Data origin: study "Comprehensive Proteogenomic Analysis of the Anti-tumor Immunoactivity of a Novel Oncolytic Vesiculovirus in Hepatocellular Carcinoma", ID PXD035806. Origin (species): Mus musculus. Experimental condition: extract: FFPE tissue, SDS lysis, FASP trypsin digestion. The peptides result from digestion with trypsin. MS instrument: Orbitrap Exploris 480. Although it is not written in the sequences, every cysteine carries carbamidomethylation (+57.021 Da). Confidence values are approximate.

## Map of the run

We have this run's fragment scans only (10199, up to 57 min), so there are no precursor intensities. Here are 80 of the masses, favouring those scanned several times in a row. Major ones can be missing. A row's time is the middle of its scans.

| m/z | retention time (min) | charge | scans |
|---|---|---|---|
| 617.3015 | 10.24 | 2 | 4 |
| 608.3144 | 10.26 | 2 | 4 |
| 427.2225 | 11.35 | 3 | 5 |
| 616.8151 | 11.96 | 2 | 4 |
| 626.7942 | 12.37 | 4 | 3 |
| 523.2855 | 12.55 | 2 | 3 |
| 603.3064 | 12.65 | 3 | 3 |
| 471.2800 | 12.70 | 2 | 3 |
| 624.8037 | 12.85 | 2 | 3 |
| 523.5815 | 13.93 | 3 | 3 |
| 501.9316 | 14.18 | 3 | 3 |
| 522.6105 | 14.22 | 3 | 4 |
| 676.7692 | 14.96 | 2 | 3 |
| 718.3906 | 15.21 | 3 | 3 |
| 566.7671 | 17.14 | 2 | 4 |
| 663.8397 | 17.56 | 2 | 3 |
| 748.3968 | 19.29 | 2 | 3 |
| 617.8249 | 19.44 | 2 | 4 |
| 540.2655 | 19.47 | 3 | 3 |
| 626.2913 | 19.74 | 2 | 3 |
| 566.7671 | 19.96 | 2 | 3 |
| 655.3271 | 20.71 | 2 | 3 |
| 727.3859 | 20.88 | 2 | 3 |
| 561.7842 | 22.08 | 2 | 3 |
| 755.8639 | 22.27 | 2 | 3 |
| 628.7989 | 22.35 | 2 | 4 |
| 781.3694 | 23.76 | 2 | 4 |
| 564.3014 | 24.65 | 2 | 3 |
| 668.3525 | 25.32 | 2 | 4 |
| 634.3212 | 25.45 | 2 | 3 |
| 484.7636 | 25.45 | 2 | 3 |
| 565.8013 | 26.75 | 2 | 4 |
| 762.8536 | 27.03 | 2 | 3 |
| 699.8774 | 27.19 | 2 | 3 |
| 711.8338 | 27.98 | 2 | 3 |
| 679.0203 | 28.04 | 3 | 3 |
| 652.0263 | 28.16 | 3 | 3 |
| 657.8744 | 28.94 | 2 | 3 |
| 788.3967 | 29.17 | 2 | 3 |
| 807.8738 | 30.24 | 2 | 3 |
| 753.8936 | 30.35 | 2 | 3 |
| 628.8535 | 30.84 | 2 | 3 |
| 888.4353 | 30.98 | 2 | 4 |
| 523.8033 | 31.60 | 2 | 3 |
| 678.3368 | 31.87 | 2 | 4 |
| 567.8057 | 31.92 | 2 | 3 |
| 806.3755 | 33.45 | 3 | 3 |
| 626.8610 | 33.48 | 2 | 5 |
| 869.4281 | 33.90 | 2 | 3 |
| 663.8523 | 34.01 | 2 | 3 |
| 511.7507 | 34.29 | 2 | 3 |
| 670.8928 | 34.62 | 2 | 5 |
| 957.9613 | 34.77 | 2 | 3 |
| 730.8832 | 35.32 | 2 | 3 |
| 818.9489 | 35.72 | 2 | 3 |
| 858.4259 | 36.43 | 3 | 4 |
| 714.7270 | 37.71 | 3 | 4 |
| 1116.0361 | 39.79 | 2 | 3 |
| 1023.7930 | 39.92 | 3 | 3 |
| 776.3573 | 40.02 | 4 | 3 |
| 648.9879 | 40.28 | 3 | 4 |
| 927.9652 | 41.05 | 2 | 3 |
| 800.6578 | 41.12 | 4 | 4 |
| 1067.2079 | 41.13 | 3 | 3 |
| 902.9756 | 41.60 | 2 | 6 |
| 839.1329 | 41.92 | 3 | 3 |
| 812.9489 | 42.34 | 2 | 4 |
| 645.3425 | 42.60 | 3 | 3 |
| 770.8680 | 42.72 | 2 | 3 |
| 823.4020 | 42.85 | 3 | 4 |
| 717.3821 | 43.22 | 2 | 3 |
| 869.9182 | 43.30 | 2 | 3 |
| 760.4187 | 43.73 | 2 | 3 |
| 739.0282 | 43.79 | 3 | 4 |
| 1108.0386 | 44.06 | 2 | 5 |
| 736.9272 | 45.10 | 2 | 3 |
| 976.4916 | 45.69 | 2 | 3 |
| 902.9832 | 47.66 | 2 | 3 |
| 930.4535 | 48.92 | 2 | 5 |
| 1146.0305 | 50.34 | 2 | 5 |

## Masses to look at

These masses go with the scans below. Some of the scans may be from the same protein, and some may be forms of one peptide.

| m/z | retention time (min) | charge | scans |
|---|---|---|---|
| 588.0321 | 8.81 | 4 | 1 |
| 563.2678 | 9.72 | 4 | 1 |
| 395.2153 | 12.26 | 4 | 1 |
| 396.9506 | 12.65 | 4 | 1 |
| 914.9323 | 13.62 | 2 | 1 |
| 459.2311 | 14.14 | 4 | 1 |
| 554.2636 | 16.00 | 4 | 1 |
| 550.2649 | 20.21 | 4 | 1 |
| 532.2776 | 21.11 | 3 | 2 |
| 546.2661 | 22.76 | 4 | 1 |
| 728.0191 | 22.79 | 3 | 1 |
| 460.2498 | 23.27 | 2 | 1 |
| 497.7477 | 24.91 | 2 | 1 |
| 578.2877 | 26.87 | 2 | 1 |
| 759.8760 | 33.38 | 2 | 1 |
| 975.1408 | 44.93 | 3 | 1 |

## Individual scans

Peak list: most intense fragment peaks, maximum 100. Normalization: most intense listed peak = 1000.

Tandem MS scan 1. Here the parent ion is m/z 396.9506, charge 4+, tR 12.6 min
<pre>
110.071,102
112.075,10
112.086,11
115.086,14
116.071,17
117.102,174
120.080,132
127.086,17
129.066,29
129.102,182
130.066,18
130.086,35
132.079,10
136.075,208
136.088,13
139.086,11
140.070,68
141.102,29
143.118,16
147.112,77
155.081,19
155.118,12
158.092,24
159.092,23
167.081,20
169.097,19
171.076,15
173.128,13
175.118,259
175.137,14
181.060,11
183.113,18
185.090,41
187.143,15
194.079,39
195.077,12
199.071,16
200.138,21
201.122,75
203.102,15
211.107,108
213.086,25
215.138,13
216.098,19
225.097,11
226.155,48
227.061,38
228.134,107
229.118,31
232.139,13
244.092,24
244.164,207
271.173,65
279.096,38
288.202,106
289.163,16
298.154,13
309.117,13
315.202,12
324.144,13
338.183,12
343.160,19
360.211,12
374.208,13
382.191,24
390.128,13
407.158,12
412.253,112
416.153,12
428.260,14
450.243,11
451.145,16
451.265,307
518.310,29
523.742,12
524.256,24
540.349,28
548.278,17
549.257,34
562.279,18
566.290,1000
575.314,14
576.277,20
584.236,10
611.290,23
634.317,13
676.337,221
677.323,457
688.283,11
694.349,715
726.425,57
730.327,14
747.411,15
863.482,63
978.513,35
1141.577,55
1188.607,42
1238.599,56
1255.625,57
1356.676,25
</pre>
Peak annotations: {"147.112": "y1 +K", "244.164": "y2 +P", "315.202": "y3 +A", "412.253": "y4 +P", "540.349": "y5 +K", "726.425": "y6 +W", "863.482": "y7 +H", "978.513": "y8 +D", "1141.577": "y9 +Y", "1255.625": "y10 +N", "1356.676": "y11 +T", "229.118": "b2 +VE", "129.102": "y1-H2O", "130.086": "y1-NH3", "226.155": "y2-H2O", "562.279": "y9-H2O^2", "1238.599": "y10-NH3", "211.107": "b2-H2O", "201.122": "a2", "416.153": "internal YDH", "110.071": "imm H", "136.075": "imm Y", "159.092": "imm W"}
Peptide: VETNYDHWKPAPK
Chance of being right: 0.99
Protein: N-acylethanolamine-hydrolyzing acid amidase (Naaa, Q9D7V9)

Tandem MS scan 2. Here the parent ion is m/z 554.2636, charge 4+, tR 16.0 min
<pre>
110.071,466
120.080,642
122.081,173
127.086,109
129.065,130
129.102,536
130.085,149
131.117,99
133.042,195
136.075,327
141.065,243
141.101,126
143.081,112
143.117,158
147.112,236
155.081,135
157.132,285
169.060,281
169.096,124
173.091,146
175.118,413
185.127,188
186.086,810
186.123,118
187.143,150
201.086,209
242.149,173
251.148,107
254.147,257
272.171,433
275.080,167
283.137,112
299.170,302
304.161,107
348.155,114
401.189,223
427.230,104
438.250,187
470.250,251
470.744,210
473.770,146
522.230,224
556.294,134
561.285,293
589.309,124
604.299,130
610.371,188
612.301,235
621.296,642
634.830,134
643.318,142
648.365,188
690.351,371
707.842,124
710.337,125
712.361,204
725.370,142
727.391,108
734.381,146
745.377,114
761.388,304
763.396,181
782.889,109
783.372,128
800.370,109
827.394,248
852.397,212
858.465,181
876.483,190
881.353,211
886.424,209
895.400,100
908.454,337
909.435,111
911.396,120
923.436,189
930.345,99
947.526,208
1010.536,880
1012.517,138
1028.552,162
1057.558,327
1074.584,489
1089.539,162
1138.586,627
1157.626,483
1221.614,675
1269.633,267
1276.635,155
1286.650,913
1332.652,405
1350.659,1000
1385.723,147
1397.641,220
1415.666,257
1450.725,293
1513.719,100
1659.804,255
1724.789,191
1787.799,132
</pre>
Peak annotations: {"175.118": "y1 +R", "272.171": "y2 +P", "712.361": "y5 +M[+15.9949]HR", "470.250": "y7^2 +IN", "1010.536": "y8 +A", "1138.586": "y9 +Q", "643.318": "y10^2 +M[+15.9949]", "707.842": "y11^2 +E", "1513.719": "y12 +V", "1787.799": "y14 +CN", "186.086": "b2 +AN", "299.170": "b3 +L", "427.230": "b4 +Q", "800.370": "b7 +CNV", "648.365": "y5-CH4SO", "438.250": "y7-CH4SO^2", "1074.584": "y9-CH4SO", "561.285": "y9-NH3^2", "1350.659": "y11-CH4SO", "1397.641": "y11-NH3", "169.060": "b2-NH3", "911.396": "b8-H2O", "110.071": "imm H", "133.042": "imm C(cam)"}
Peptide: ANLQCNVEM[+15.9949]QAINM[+15.9949]HRPR
Chance of being right: 0.98
Protein: Ear6 protein (Ear6, Q923L7)

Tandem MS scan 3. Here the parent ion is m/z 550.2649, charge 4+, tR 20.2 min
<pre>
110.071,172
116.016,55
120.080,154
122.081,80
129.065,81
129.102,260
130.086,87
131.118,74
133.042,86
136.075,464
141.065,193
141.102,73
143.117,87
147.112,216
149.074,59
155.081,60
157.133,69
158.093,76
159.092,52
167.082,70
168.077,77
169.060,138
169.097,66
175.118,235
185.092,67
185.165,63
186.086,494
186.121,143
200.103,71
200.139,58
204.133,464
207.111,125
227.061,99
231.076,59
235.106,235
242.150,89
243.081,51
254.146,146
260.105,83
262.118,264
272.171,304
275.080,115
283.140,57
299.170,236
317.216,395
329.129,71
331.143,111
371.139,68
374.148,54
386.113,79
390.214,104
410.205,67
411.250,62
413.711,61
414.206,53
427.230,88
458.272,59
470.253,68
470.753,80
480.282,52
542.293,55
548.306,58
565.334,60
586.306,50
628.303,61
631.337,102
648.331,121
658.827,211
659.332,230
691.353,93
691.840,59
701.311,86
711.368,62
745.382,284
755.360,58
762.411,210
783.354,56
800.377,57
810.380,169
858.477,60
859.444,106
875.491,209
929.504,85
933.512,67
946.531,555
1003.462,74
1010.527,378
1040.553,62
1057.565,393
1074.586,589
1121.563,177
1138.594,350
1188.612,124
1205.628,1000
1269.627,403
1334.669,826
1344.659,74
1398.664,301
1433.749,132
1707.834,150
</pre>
Compared with scan 2, this peptide measures about 15.99 Da lighter. The peaks in common include that scan's b3, b4, b7, y1, y2, y7^2, y8 and y9.
Peak annotations: {"175.118": "y1 +R", "272.171": "y2 +P", "565.334": "y4 +HR", "413.711": "y6^2 +NM[+15.9949]", "470.253": "y7^2 +I", "1010.527": "y8 +A", "1138.594": "y9 +Q", "1269.627": "y10 +M", "1398.664": "y11 +E", "186.086": "b2 +AN", "299.170": "b3 +L", "427.230": "b4 +Q", "701.311": "b6 +CN", "800.377": "b7 +V", "411.250": "y3-NH3", "548.306": "y4-NH3", "762.411": "y6-CH4SO", "875.491": "y7-CH4SO", "946.531": "y8-CH4SO", "1074.586": "y9-CH4SO", "1121.563": "y9-NH3", "1205.628": "y10-CH4SO", "1334.669": "y11-CH4SO", "1433.749": "y12-CH4SO", "168.077": "b2-H2O", "169.060": "b2-NH3", "410.205": "b4-NH3", "783.354": "b7-NH3", "1003.462": "b17-H2O^2", "158.093": "a2", "331.143": "internal MQA", "374.148": "internal CNV", "110.071": "imm H", "133.042": "imm C(cam)", "470.753": "y7^2 isotope"}
Peptide: ANLQCNVEMQAINM[+15.9949]HRPR
Chance of being right: 0.99
Protein: Ear6 protein (Ear6, Q923L7)

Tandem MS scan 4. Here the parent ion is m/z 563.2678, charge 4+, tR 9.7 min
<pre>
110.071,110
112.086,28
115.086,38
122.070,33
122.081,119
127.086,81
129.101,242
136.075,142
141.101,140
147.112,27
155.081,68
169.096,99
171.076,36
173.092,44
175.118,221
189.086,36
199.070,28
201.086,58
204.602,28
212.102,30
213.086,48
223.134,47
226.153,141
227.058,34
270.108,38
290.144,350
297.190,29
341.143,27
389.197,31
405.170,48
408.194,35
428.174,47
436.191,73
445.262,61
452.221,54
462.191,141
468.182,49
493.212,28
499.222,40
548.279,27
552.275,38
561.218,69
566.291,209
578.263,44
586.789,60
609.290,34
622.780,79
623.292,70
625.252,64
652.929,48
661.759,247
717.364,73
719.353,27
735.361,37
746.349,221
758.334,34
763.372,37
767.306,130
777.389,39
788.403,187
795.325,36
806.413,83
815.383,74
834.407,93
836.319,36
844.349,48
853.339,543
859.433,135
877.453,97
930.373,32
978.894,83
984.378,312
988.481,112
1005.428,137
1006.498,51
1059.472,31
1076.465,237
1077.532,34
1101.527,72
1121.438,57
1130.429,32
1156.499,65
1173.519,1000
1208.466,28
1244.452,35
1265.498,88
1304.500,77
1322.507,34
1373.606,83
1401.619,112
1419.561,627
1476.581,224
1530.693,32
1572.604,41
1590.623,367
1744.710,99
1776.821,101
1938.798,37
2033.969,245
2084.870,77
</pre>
Peak annotations: {"175.118": "y1 +R", "445.262": "y4 +GGR", "223.134": "y4^2", "746.349": "y7 +GED", "1005.428": "y10 +GSD", "1076.465": "y11 +A", "1173.519": "y12 +P", "622.780": "y13^2 +A", "1373.606": "y14 +E", "758.334": "y16^2 +AA", "2033.969": "y21", "806.413": "b8", "877.453": "b9 +A", "1006.498": "b10 +E", "1077.532": "b11 +A", "844.349": "y8-NH3", "1156.499": "y12-NH3", "578.263": "y12-H2O^2", "199.070": "b2-H2O", "452.221": "b4-H2O", "717.364": "b7-H2O", "788.403": "b8-H2O", "859.433": "b9-H2O", "988.481": "b10-H2O", "189.086": "a2", "428.174": "internal PAGSD", "112.086": "imm R-NH3"}
Peptide: ESPRPPAAAEAPAGSDGEDGGRR
Chance of being right: 0.99
Protein: La-related protein 1 (Larp1, Q6ZQ58)
Likely also present: APKPDGPGGGPGGSHMGGNYGDDR, charge 4, m/z 564.00; its peaks: b2 169.096, y2 290.144, b3 297.190, y3 405.170, y4 462.191, b6 566.291, y5 625.252, b9 777.389, b10 834.407, y8 853.339, y9 984.378, y10 1121.438, y11 1208.466, y12 1265.498, y13 1322.507, y14 1419.561, y15 1476.581, y17 1590.623, y19 1744.710, y22 2084.870

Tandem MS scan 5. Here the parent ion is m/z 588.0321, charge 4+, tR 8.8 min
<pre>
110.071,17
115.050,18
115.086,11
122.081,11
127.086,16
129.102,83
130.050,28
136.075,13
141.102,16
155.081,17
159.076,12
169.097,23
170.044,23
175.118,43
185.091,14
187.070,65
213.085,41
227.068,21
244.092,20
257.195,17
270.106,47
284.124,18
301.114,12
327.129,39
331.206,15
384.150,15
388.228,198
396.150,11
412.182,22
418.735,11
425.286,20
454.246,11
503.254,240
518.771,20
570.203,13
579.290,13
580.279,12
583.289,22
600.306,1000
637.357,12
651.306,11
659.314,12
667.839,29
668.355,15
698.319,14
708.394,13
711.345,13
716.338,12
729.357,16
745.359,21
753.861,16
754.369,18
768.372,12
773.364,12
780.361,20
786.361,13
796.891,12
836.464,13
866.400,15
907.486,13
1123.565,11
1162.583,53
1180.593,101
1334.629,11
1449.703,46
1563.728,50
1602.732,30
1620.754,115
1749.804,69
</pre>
Peak annotations: {"175.118": "y1 +R", "331.206": "y3 +GV", "388.228": "y4 +G", "503.254": "y5 +D", "600.306": "y6 +P", "729.357": "y7 +E", "786.361": "y8 +G", "257.195": "b2 +KK", "129.102": "b2^2", "425.286": "b4 +PA", "637.357": "b6 +PD", "708.394": "b7 +A", "836.464": "b8 +Q", "418.735": "b8^2", "907.486": "b9 +A", "454.246": "b9^2", "518.771": "b10^2 +E", "1123.565": "b11 +S", "1180.593": "b12 +G", "667.839": "b14^2 +PG", "1449.703": "b15 +D", "753.861": "b16^2 +G", "1563.728": "b17 +G", "1620.754": "b18 +G", "1749.804": "b19 +E", "583.289": "y6-NH3", "711.345": "y7-H2O", "768.372": "y8-H2O", "1162.583": "b12-H2O", "659.314": "b14-NH3^2", "716.338": "b15-H2O^2", "745.359": "b16-NH3^2", "773.364": "b17-H2O^2", "1602.732": "b18-H2O", "866.400": "b19-H2O^2", "115.050": "internal GG", "127.086": "internal GP-CO", "141.102": "internal PA-CO", "155.081": "internal GP", "159.076": "internal DA-CO", "169.097": "internal PA", "185.091": "internal PD-CO", "187.070": "internal DA", "213.085": "internal PD", "244.092": "internal GGE", "270.106": "internal PGD", "284.124": "internal APD", "301.114": "internal GGGE", "327.129": "internal GPGD", "384.150": "internal PGDGG", "412.182": "internal PDAQ", "754.369": "b16^2 isotope"}
Peptide: KKPAPDAQAESGPGDGGGEPDGGVR
Chance of being right: 0.99
Protein: La-related protein 1 (Larp1, Q6ZQ58)

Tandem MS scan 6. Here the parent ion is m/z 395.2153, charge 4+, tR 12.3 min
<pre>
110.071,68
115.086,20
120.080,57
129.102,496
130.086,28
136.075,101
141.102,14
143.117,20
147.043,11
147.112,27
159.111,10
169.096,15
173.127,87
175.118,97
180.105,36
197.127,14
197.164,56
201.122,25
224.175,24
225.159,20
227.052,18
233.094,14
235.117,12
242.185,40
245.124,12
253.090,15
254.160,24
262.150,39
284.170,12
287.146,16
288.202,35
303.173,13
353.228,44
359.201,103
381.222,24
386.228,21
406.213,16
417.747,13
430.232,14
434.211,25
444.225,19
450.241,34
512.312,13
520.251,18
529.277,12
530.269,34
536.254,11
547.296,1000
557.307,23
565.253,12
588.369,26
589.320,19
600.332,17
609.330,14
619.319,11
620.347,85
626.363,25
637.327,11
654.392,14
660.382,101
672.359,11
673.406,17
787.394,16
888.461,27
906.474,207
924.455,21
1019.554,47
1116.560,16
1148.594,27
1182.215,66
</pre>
Peak annotations: {"175.118": "y1 +R", "262.150": "y2 +S", "359.201": "y3 +P", "180.105": "y3^2", "430.232": "y4 +A", "672.359": "y6 +LE", "787.394": "y7 +D", "924.455": "y8 +H", "254.160": "b2 +RP", "353.228": "b3 +V", "654.392": "b6 +VTT", "906.474": "b8 +HD", "1019.554": "b9 +L", "1148.594": "b10 +E", "245.124": "y2-NH3", "888.461": "b8-H2O", "110.071": "imm H"}
Peptide: RPVVTTHDLEAPSR
Chance of being right: 0.99
Protein: Microtubule-associated protein 1S (Map1s, Q8C052)

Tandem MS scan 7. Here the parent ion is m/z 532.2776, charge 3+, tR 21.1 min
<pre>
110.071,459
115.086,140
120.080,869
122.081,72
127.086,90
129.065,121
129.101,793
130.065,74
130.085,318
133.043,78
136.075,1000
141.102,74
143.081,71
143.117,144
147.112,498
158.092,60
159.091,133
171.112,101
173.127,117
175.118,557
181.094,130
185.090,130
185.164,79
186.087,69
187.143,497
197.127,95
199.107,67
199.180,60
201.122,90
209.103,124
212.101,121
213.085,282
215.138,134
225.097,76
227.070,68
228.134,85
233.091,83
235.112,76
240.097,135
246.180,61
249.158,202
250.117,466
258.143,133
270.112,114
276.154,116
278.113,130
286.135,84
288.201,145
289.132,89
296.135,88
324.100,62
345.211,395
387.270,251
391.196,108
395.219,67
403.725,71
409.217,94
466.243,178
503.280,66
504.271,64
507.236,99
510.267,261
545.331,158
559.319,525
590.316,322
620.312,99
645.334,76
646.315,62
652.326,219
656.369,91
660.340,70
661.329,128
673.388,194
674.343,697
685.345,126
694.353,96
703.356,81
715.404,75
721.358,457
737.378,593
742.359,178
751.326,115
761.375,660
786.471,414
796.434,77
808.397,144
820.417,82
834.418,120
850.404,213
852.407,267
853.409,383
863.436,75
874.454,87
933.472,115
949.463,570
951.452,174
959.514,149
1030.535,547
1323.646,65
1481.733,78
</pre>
Peak annotations: {"175.118": "y1 +R", "387.270": "y3 +LV", "559.319": "y5 +GD", "674.343": "y6 +D", "761.375": "y7 +S", "874.454": "y8 +L", "215.138": "b2 +TL", "510.267": "b5 +AHS", "721.358": "b7 +PN", "661.329": "b13^2", "158.092": "y1-NH3", "646.315": "y12-H2O^2", "197.127": "b2-H2O", "703.356": "b7-H2O", "409.217": "b8-NH3^2", "187.143": "a2", "296.135": "internal AHS", "110.071": "imm H"}
Peptide: TLAHSPNLSDGDLVR
Chance of being right: 0.99
Protein: Interferon-induced very large GTPase 1 (Gvin1, Q80SU7)

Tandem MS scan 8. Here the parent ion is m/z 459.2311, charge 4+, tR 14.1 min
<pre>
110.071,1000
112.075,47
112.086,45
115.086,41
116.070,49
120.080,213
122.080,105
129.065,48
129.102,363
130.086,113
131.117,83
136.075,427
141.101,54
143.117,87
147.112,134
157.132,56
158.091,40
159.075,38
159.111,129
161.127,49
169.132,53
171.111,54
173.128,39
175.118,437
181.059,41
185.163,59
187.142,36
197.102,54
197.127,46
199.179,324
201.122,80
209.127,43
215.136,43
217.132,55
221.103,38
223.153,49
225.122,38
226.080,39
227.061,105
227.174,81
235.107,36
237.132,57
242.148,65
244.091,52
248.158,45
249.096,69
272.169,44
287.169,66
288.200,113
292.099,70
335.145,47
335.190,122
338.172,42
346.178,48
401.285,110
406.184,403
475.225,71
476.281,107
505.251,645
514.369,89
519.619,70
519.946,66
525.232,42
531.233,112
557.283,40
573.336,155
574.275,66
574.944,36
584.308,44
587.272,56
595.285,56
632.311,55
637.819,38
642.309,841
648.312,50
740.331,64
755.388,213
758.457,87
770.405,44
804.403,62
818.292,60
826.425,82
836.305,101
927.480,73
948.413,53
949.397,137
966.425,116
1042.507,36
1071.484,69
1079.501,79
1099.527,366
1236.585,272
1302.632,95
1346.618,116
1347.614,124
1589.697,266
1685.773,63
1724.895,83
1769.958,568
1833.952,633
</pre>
Peak annotations: {"175.118": "y1 +R", "335.145": "y2 +C", "406.184": "y3 +A", "505.251": "y4 +V", "642.309": "y5 +H", "755.388": "y6 +L", "826.425": "y7 +A", "927.480": "y8 +T", "1042.507": "y9 +D", "1099.527": "y10 +G", "1236.585": "y11 +H", "740.331": "y13^2 +DQ", "574.275": "y15^3 +LQ", "227.174": "b2 +IL", "1079.501": "b10", "158.091": "y1-NH3", "1346.618": "y12-H2O", "1347.614": "y12-NH3", "1589.697": "y14-H2O", "199.179": "a2", "143.117": "internal VA-CO", "171.111": "internal VA", "237.132": "internal HV", "242.148": "internal LQ", "244.091": "internal QD", "110.071": "imm H", "112.086": "imm R-NH3"}
Peptide: ILQDQHGDTALHVACR
Chance of being right: 0.99
Protein: NF-kappa-B inhibitor epsilon (Nfkbie, O54910)

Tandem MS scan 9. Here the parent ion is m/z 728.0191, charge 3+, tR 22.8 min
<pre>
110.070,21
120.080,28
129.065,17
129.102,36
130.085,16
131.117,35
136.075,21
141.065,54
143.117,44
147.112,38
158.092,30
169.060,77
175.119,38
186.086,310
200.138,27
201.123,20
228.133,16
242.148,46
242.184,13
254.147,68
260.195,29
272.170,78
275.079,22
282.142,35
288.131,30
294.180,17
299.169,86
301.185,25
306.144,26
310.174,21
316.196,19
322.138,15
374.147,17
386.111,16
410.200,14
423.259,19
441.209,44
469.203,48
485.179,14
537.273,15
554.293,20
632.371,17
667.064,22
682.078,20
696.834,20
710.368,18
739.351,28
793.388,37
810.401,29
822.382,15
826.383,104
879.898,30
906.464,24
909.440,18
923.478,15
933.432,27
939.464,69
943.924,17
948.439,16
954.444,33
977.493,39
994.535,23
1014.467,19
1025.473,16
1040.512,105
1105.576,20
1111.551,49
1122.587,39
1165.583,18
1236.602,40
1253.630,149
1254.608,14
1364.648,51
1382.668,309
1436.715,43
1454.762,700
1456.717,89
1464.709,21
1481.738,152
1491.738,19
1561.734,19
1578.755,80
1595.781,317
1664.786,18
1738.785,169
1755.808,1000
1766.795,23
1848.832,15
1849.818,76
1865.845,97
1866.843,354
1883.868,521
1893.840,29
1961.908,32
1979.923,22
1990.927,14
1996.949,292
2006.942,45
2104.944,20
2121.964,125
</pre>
Compared with scan 3, this peptide measures about 16.00 Da lighter. Shared peaks include that scan's b2, b3, y1 and y2. Shifted by that mass: that scan's y8 to 994.535, y9 to 1122.587, y10 to 1253.630, y11 to 1382.668.
Peak annotations: {"175.119": "y1 +R", "272.170": "y2 +P", "994.535": "y8", "1122.587": "y9 +Q", "1253.630": "y10 +M", "1382.668": "y11 +E", "1481.738": "y12 +V", "1595.781": "y13 +N", "1755.808": "y14 +C", "1883.868": "y15 +Q", "1996.949": "y16 +L", "186.086": "b2 +AN", "299.169": "b3 +L", "793.388": "y6-NH3", "906.464": "y7-NH3", "1236.602": "y10-NH3", "1364.648": "y11-H2O", "1464.709": "y12-NH3", "1578.755": "y13-NH3", "1738.785": "y14-NH3", "1865.845": "y15-H2O", "1866.843": "y15-NH3", "933.432": "y15-H2O^2", "1979.923": "y16-NH3", "169.060": "b2-NH3", "282.142": "b3-NH3", "410.200": "b4-NH3", "1893.840": "b16-NH3", "158.092": "a2", "200.138": "internal NL-CO", "228.133": "internal NL", "242.148": "internal LQ", "275.079": "internal CN", "374.147": "internal CNV", "110.070": "imm H"}
Peptide: ANLQCNVEMQAINMHRPR
Chance of being right: 0.99
Protein: Ear6 protein (Ear6, Q923L7)

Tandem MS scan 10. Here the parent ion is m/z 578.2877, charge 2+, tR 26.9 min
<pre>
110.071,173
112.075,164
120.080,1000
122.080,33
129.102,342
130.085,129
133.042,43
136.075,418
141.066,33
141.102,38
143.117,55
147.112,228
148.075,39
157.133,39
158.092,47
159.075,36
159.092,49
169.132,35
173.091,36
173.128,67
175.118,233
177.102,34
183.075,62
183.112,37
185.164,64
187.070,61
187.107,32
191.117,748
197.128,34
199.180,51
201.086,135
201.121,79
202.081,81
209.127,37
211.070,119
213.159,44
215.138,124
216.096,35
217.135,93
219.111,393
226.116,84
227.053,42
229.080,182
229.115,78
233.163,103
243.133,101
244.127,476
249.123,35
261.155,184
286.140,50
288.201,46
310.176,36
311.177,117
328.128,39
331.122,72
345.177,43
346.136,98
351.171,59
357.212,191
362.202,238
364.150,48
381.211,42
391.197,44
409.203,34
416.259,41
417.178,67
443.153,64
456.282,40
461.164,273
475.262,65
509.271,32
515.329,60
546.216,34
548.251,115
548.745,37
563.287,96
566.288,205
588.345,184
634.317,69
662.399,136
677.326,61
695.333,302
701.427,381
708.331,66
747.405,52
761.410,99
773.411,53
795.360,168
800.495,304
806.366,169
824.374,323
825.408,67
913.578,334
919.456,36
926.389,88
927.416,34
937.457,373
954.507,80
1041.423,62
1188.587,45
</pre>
Peak annotations: {"147.112": "y1 +K", "261.155": "y2 +N", "362.202": "y3 +T", "509.271": "y4 +F", "566.288": "y5 +G", "695.333": "y6 +E", "824.374": "y7 +E", "937.457": "y8 +L", "219.111": "b2 +AF", "129.102": "y1-H2O", "130.085": "y1-NH3", "244.127": "y2-NH3", "345.177": "y3-NH3", "677.326": "y6-H2O", "806.366": "y7-H2O", "191.117": "a2", "120.080": "imm F"}
Peptide: AFLEEGFTNK
Chance of being right: 0.99
Protein: cDNA sequence BC057170 (Gbp9, Q6PG83)

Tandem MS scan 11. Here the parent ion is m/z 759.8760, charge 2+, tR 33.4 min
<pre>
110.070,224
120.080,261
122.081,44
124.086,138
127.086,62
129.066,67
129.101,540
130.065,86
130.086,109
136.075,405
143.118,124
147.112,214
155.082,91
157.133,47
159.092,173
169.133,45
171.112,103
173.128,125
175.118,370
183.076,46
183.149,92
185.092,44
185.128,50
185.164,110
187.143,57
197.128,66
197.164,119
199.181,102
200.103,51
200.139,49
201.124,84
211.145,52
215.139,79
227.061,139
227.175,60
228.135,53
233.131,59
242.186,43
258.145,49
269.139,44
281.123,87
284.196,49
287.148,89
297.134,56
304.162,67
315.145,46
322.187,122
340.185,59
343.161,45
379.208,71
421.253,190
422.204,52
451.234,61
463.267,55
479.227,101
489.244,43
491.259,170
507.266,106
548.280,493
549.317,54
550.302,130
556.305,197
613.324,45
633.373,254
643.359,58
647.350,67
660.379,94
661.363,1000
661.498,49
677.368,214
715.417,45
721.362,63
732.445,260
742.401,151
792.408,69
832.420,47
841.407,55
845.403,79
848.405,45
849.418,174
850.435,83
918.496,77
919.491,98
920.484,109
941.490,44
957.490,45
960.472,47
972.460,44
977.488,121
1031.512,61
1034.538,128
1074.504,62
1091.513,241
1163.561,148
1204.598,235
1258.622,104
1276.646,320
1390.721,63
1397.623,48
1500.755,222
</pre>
Peak annotations: {"175.118": "y1 +R", "322.187": "y2 +F", "379.208": "y3 +G", "507.266": "y4 +Q", "677.368": "y6 +GI", "792.408": "y7 +D", "849.418": "y8 +G", "977.488": "y9 +Q", "489.244": "y9^2", "1091.513": "y10 +N", "1204.598": "y11 +L", "315.145": "b2 +QW", "1074.504": "y10-NH3", "297.134": "b2-H2O", "287.148": "a2", "343.161": "internal GDGI", "120.080": "imm F", "159.092": "imm W"}
Peptide: QWLNQGDGIQGFR
Chance of being right: 0.99
Protein: Transforming growth factor beta-1 proprotein (Tgfb1, P04202)

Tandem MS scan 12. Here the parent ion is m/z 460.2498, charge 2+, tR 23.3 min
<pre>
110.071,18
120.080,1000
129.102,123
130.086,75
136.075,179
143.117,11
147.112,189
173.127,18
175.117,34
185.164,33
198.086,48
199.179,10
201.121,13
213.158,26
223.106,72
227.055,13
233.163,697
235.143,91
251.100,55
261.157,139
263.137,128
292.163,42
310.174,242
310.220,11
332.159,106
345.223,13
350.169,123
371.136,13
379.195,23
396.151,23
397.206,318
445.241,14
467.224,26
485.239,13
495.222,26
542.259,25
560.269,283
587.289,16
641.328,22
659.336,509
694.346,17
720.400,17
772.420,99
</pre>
Peak annotations: {"147.112": "y1 +K", "310.174": "y2 +Y", "397.206": "y3 +S", "560.269": "y4 +Y", "659.336": "y5 +V", "772.420": "y6 +I", "261.157": "b2 +FI", "129.102": "y1-H2O", "130.086": "y1-NH3", "292.163": "y2-H2O", "379.195": "y3-H2O", "542.259": "y4-H2O", "641.328": "y5-H2O", "233.163": "a2", "185.164": "internal IV-CO", "213.158": "internal IV", "223.106": "internal YS-CO", "235.143": "internal VY-CO", "251.100": "internal YS", "263.137": "internal VY", "332.159": "internal VYS-H2O", "350.169": "internal VYS", "120.080": "imm F", "136.075": "imm Y"}
Peptide: FIVYSYK
Chance of being right: 0.99
Protein: Glia maturation factor beta (Gmfb, Q9CQI3)

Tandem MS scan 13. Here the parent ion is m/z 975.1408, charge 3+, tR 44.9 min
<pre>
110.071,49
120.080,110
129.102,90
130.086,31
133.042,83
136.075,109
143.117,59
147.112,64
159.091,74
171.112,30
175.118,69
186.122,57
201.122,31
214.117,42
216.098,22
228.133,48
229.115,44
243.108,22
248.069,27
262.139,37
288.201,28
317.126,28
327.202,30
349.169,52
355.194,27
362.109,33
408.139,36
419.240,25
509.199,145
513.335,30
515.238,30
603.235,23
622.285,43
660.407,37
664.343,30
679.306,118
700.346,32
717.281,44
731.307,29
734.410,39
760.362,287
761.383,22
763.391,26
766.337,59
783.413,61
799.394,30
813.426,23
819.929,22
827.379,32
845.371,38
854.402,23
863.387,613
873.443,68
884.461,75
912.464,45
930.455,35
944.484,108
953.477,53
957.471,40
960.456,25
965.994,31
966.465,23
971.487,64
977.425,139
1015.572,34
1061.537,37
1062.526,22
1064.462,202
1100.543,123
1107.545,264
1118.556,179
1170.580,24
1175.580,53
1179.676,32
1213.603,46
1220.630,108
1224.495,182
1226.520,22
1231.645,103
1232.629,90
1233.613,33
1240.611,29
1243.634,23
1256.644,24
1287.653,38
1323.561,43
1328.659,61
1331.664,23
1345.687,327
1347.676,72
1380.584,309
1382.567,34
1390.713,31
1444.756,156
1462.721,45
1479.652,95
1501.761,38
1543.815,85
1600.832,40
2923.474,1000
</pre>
Peak annotations: {"147.112": "y1 +K", "262.139": "y2 +D", "349.169": "y3 +S", "509.199": "y4 +C", "622.285": "y5 +L", "679.306": "y6 +G", "766.337": "y7 +S", "863.387": "y8 +P", "977.425": "y9 +N", "1064.462": "y10 +S", "1224.495": "y11 +C", "1323.561": "y12 +V", "1380.584": "y13 +G", "1479.652": "y14 +V", "171.112": "b2 +GL", "783.413": "b7", "884.461": "b8 +T", "971.487": "b9 +S", "1118.556": "b10 +F", "1231.645": "b11 +I", "1345.687": "b12 +N", "1444.756": "b13 +V", "1543.815": "b14 +V", "1600.832": "b15 +G", "129.102": "y1-H2O", "130.086": "y1-NH3", "845.371": "y8-H2O", "953.477": "b9-H2O", "1100.543": "b10-H2O", "1328.659": "b12-NH3", "664.343": "b12-H2O^2", "143.117": "a2", "186.122": "internal NV-CO", "214.117": "internal NV", "216.098": "internal NT", "228.133": "internal LN", "248.069": "internal CS", "317.126": "internal GVC", "327.202": "internal INV", "355.194": "internal PSGL", "362.109": "internal CSN", "110.071": "imm H", "120.080": "imm F", "133.042": "imm C(cam)"}
Peptide: GLNTFLHTSFINVVGVCSNPSGLCSDK
Chance of being right: 0.99
Protein: Ear6 protein (Ear6, Q923L7)

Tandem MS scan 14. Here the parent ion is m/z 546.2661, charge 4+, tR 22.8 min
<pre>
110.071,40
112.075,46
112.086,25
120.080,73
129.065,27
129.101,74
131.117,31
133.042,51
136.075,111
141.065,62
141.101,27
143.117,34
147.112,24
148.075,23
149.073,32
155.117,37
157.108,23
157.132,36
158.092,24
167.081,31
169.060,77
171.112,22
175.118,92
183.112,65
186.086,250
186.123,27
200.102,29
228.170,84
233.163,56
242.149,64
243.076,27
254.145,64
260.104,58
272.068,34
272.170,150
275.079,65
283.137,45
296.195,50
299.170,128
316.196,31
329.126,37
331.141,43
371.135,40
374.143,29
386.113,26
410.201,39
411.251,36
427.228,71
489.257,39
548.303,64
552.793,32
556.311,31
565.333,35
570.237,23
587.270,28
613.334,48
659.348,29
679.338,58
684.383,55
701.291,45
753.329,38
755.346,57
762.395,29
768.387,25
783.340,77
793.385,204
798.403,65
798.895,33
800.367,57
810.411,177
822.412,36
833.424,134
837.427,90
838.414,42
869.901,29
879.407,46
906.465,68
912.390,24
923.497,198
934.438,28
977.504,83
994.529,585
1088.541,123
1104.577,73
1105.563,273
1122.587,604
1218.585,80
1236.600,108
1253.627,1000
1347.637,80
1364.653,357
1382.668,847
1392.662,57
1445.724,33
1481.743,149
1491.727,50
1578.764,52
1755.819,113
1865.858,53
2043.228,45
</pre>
The same neutral mass as scan 9, in a different charge state and at about the same time. The peaks in common include that scan's y1, y2, y8, y9, y10, y11, y12 and y14.
Peak annotations: {"175.118": "y1 +R", "272.170": "y2 +P", "565.333": "y4 +HR", "810.411": "y6 +NM", "923.497": "y7 +I", "994.529": "y8 +A", "1122.587": "y9 +Q", "1253.627": "y10 +M", "1382.668": "y11 +E", "1481.743": "y12 +V", "798.403": "y13^2 +N", "1755.819": "y14 +C", "186.086": "b2 +AN", "299.170": "b3 +L", "427.228": "b4 +Q", "701.291": "b6 +CN", "800.367": "b7 +V", "157.108": "y1-H2O", "548.303": "y4-NH3", "679.338": "y5-NH3", "793.385": "y6-NH3", "906.465": "y7-NH3", "977.504": "y8-NH3", "489.257": "y8-NH3^2", "1105.563": "y9-NH3", "1236.600": "y10-NH3", "1364.653": "y11-H2O", "1578.764": "y13-NH3", "869.901": "y14-NH3^2", "1865.858": "y15-H2O", "169.060": "b2-NH3", "410.201": "b4-NH3", "570.237": "b5-NH3", "783.340": "b7-NH3", "912.390": "b8-NH3", "158.092": "a2", "200.102": "internal QA", "242.149": "internal LQ", "260.104": "internal MQ", "275.079": "internal CN", "331.141": "internal MQA", "110.071": "imm H", "112.086": "imm R-NH3", "133.042": "imm C(cam)"}
Peptide: ANLQCNVEMQAINMHRPR
Chance of being right: 0.99
Protein: Ear6 protein (Ear6, Q923L7)

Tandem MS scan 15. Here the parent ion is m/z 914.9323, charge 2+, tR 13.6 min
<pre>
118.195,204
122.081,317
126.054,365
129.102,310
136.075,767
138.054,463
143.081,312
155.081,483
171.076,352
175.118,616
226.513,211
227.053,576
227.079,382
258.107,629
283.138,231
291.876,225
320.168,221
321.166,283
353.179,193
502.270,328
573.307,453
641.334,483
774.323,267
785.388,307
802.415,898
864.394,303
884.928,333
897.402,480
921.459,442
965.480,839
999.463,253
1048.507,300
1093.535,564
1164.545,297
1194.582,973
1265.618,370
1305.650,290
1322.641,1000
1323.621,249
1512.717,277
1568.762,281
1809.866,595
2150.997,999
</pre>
Peak annotations: {"175.118": "y1 +R", "502.270": "y4 +QQA", "573.307": "y5 +A", "802.415": "y7 +TQ", "965.480": "y8 +Y", "1093.535": "y9 +Q", "1194.582": "y10 +T", "1265.618": "y11 +A", "1322.641": "y12 +G", "785.388": "y7-NH3", "136.075": "imm Y"}
Peptide: AGYSQGATQYTQAQQAR
Chance of being right: 0.99
Protein: Zinc finger RNA-binding protein (Zfr, O88532)

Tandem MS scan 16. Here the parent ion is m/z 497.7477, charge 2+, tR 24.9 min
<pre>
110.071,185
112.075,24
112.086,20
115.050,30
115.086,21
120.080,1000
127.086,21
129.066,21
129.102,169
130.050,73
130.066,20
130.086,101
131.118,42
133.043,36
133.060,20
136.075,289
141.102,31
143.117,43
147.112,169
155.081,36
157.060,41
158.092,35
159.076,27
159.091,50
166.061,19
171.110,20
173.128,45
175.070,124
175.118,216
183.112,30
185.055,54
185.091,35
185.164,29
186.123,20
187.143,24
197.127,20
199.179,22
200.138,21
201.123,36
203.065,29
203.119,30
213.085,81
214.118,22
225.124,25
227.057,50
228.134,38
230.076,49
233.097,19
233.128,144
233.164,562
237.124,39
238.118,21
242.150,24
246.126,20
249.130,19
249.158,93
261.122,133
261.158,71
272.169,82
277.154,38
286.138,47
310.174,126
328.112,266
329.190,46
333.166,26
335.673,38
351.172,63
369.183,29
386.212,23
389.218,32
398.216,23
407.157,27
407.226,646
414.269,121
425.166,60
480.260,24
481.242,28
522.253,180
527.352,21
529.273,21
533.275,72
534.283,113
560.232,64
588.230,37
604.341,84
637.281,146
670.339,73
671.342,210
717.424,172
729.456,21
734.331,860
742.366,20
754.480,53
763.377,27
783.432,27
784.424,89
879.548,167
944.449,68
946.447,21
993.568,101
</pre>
Peak annotations: {"147.112": "y1 +K", "310.174": "y2 +Y", "407.226": "y3 +P", "522.253": "y4 +D", "637.281": "y5 +D", "734.331": "y6 +P", "261.158": "b2 +LF", "129.102": "y1-H2O", "130.086": "y1-NH3", "389.218": "y3-H2O", "233.164": "a2", "185.091": "internal PD-CO", "213.085": "internal PD", "233.128": "internal PY-CO", "261.122": "internal PY", "328.112": "internal PDD", "425.166": "internal PDDP", "588.230": "internal PDDPY", "120.080": "imm F", "136.075": "imm Y"}
Peptide: LFPDDPYK
Chance of being right: 0.99
Protein: Glutathione S-transferase omega-1 (Gsto1, O09131)

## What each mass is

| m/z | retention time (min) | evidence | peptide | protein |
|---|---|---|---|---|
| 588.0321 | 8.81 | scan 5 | KKPAPDAQAESGPGDGGGEPDGGVR | Larp1 |
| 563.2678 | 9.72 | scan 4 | ESPRPPAAAEAPAGSDGEDGGRR | Larp1 |
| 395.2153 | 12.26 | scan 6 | RPVVTTHDLEAPSR | Map1s |
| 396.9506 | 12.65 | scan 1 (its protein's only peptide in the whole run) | VETNYDHWKPAPK | Naaa (rests on one peptide) |
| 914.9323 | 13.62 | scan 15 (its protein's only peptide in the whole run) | AGYSQGATQYTQAQQAR | Zfr (rests on one peptide) |
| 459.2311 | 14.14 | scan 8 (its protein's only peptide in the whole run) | ILQDQHGDTALHVACR | Nfkbie (rests on one peptide) |
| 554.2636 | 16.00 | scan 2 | ANLQCNVEM[+15.9949]QAINM[+15.9949]HRPR | Ear6 |
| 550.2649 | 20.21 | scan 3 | ANLQCNVEMQAINM[+15.9949]HRPR | Ear6 |
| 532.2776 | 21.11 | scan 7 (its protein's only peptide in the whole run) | TLAHSPNLSDGDLVR | Gvin1 (rests on one peptide) |
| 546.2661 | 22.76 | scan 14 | ANLQCNVEMQAINMHRPR | Ear6 |
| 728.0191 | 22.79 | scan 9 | ANLQCNVEMQAINMHRPR | Ear6 |
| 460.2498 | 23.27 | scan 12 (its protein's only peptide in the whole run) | FIVYSYK | Gmfb (rests on one peptide) |
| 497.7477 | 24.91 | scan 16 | LFPDDPYK | Gsto1 |
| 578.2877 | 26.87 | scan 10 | AFLEEGFTNK | Gbp9 |
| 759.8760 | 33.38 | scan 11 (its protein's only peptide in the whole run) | QWLNQGDGIQGFR | Tgfb1 (rests on one peptide) |
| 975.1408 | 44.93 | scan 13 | GLNTFLHTSFINVVGVCSNPSGLCSDK | Ear6 |

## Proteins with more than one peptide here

- Scans 2, 3, 9, 13 and 14: 2 peptides of Ear6 protein (Ear6, Q923L7). These scans cover residues 43-60 and 63-89 of its 155 residues.
- Scans 4 and 5: 2 peptides of La-related protein 1 (Larp1, Q6ZQ58). These scans cover residues 26-50 and 67-89 of its 1072 residues.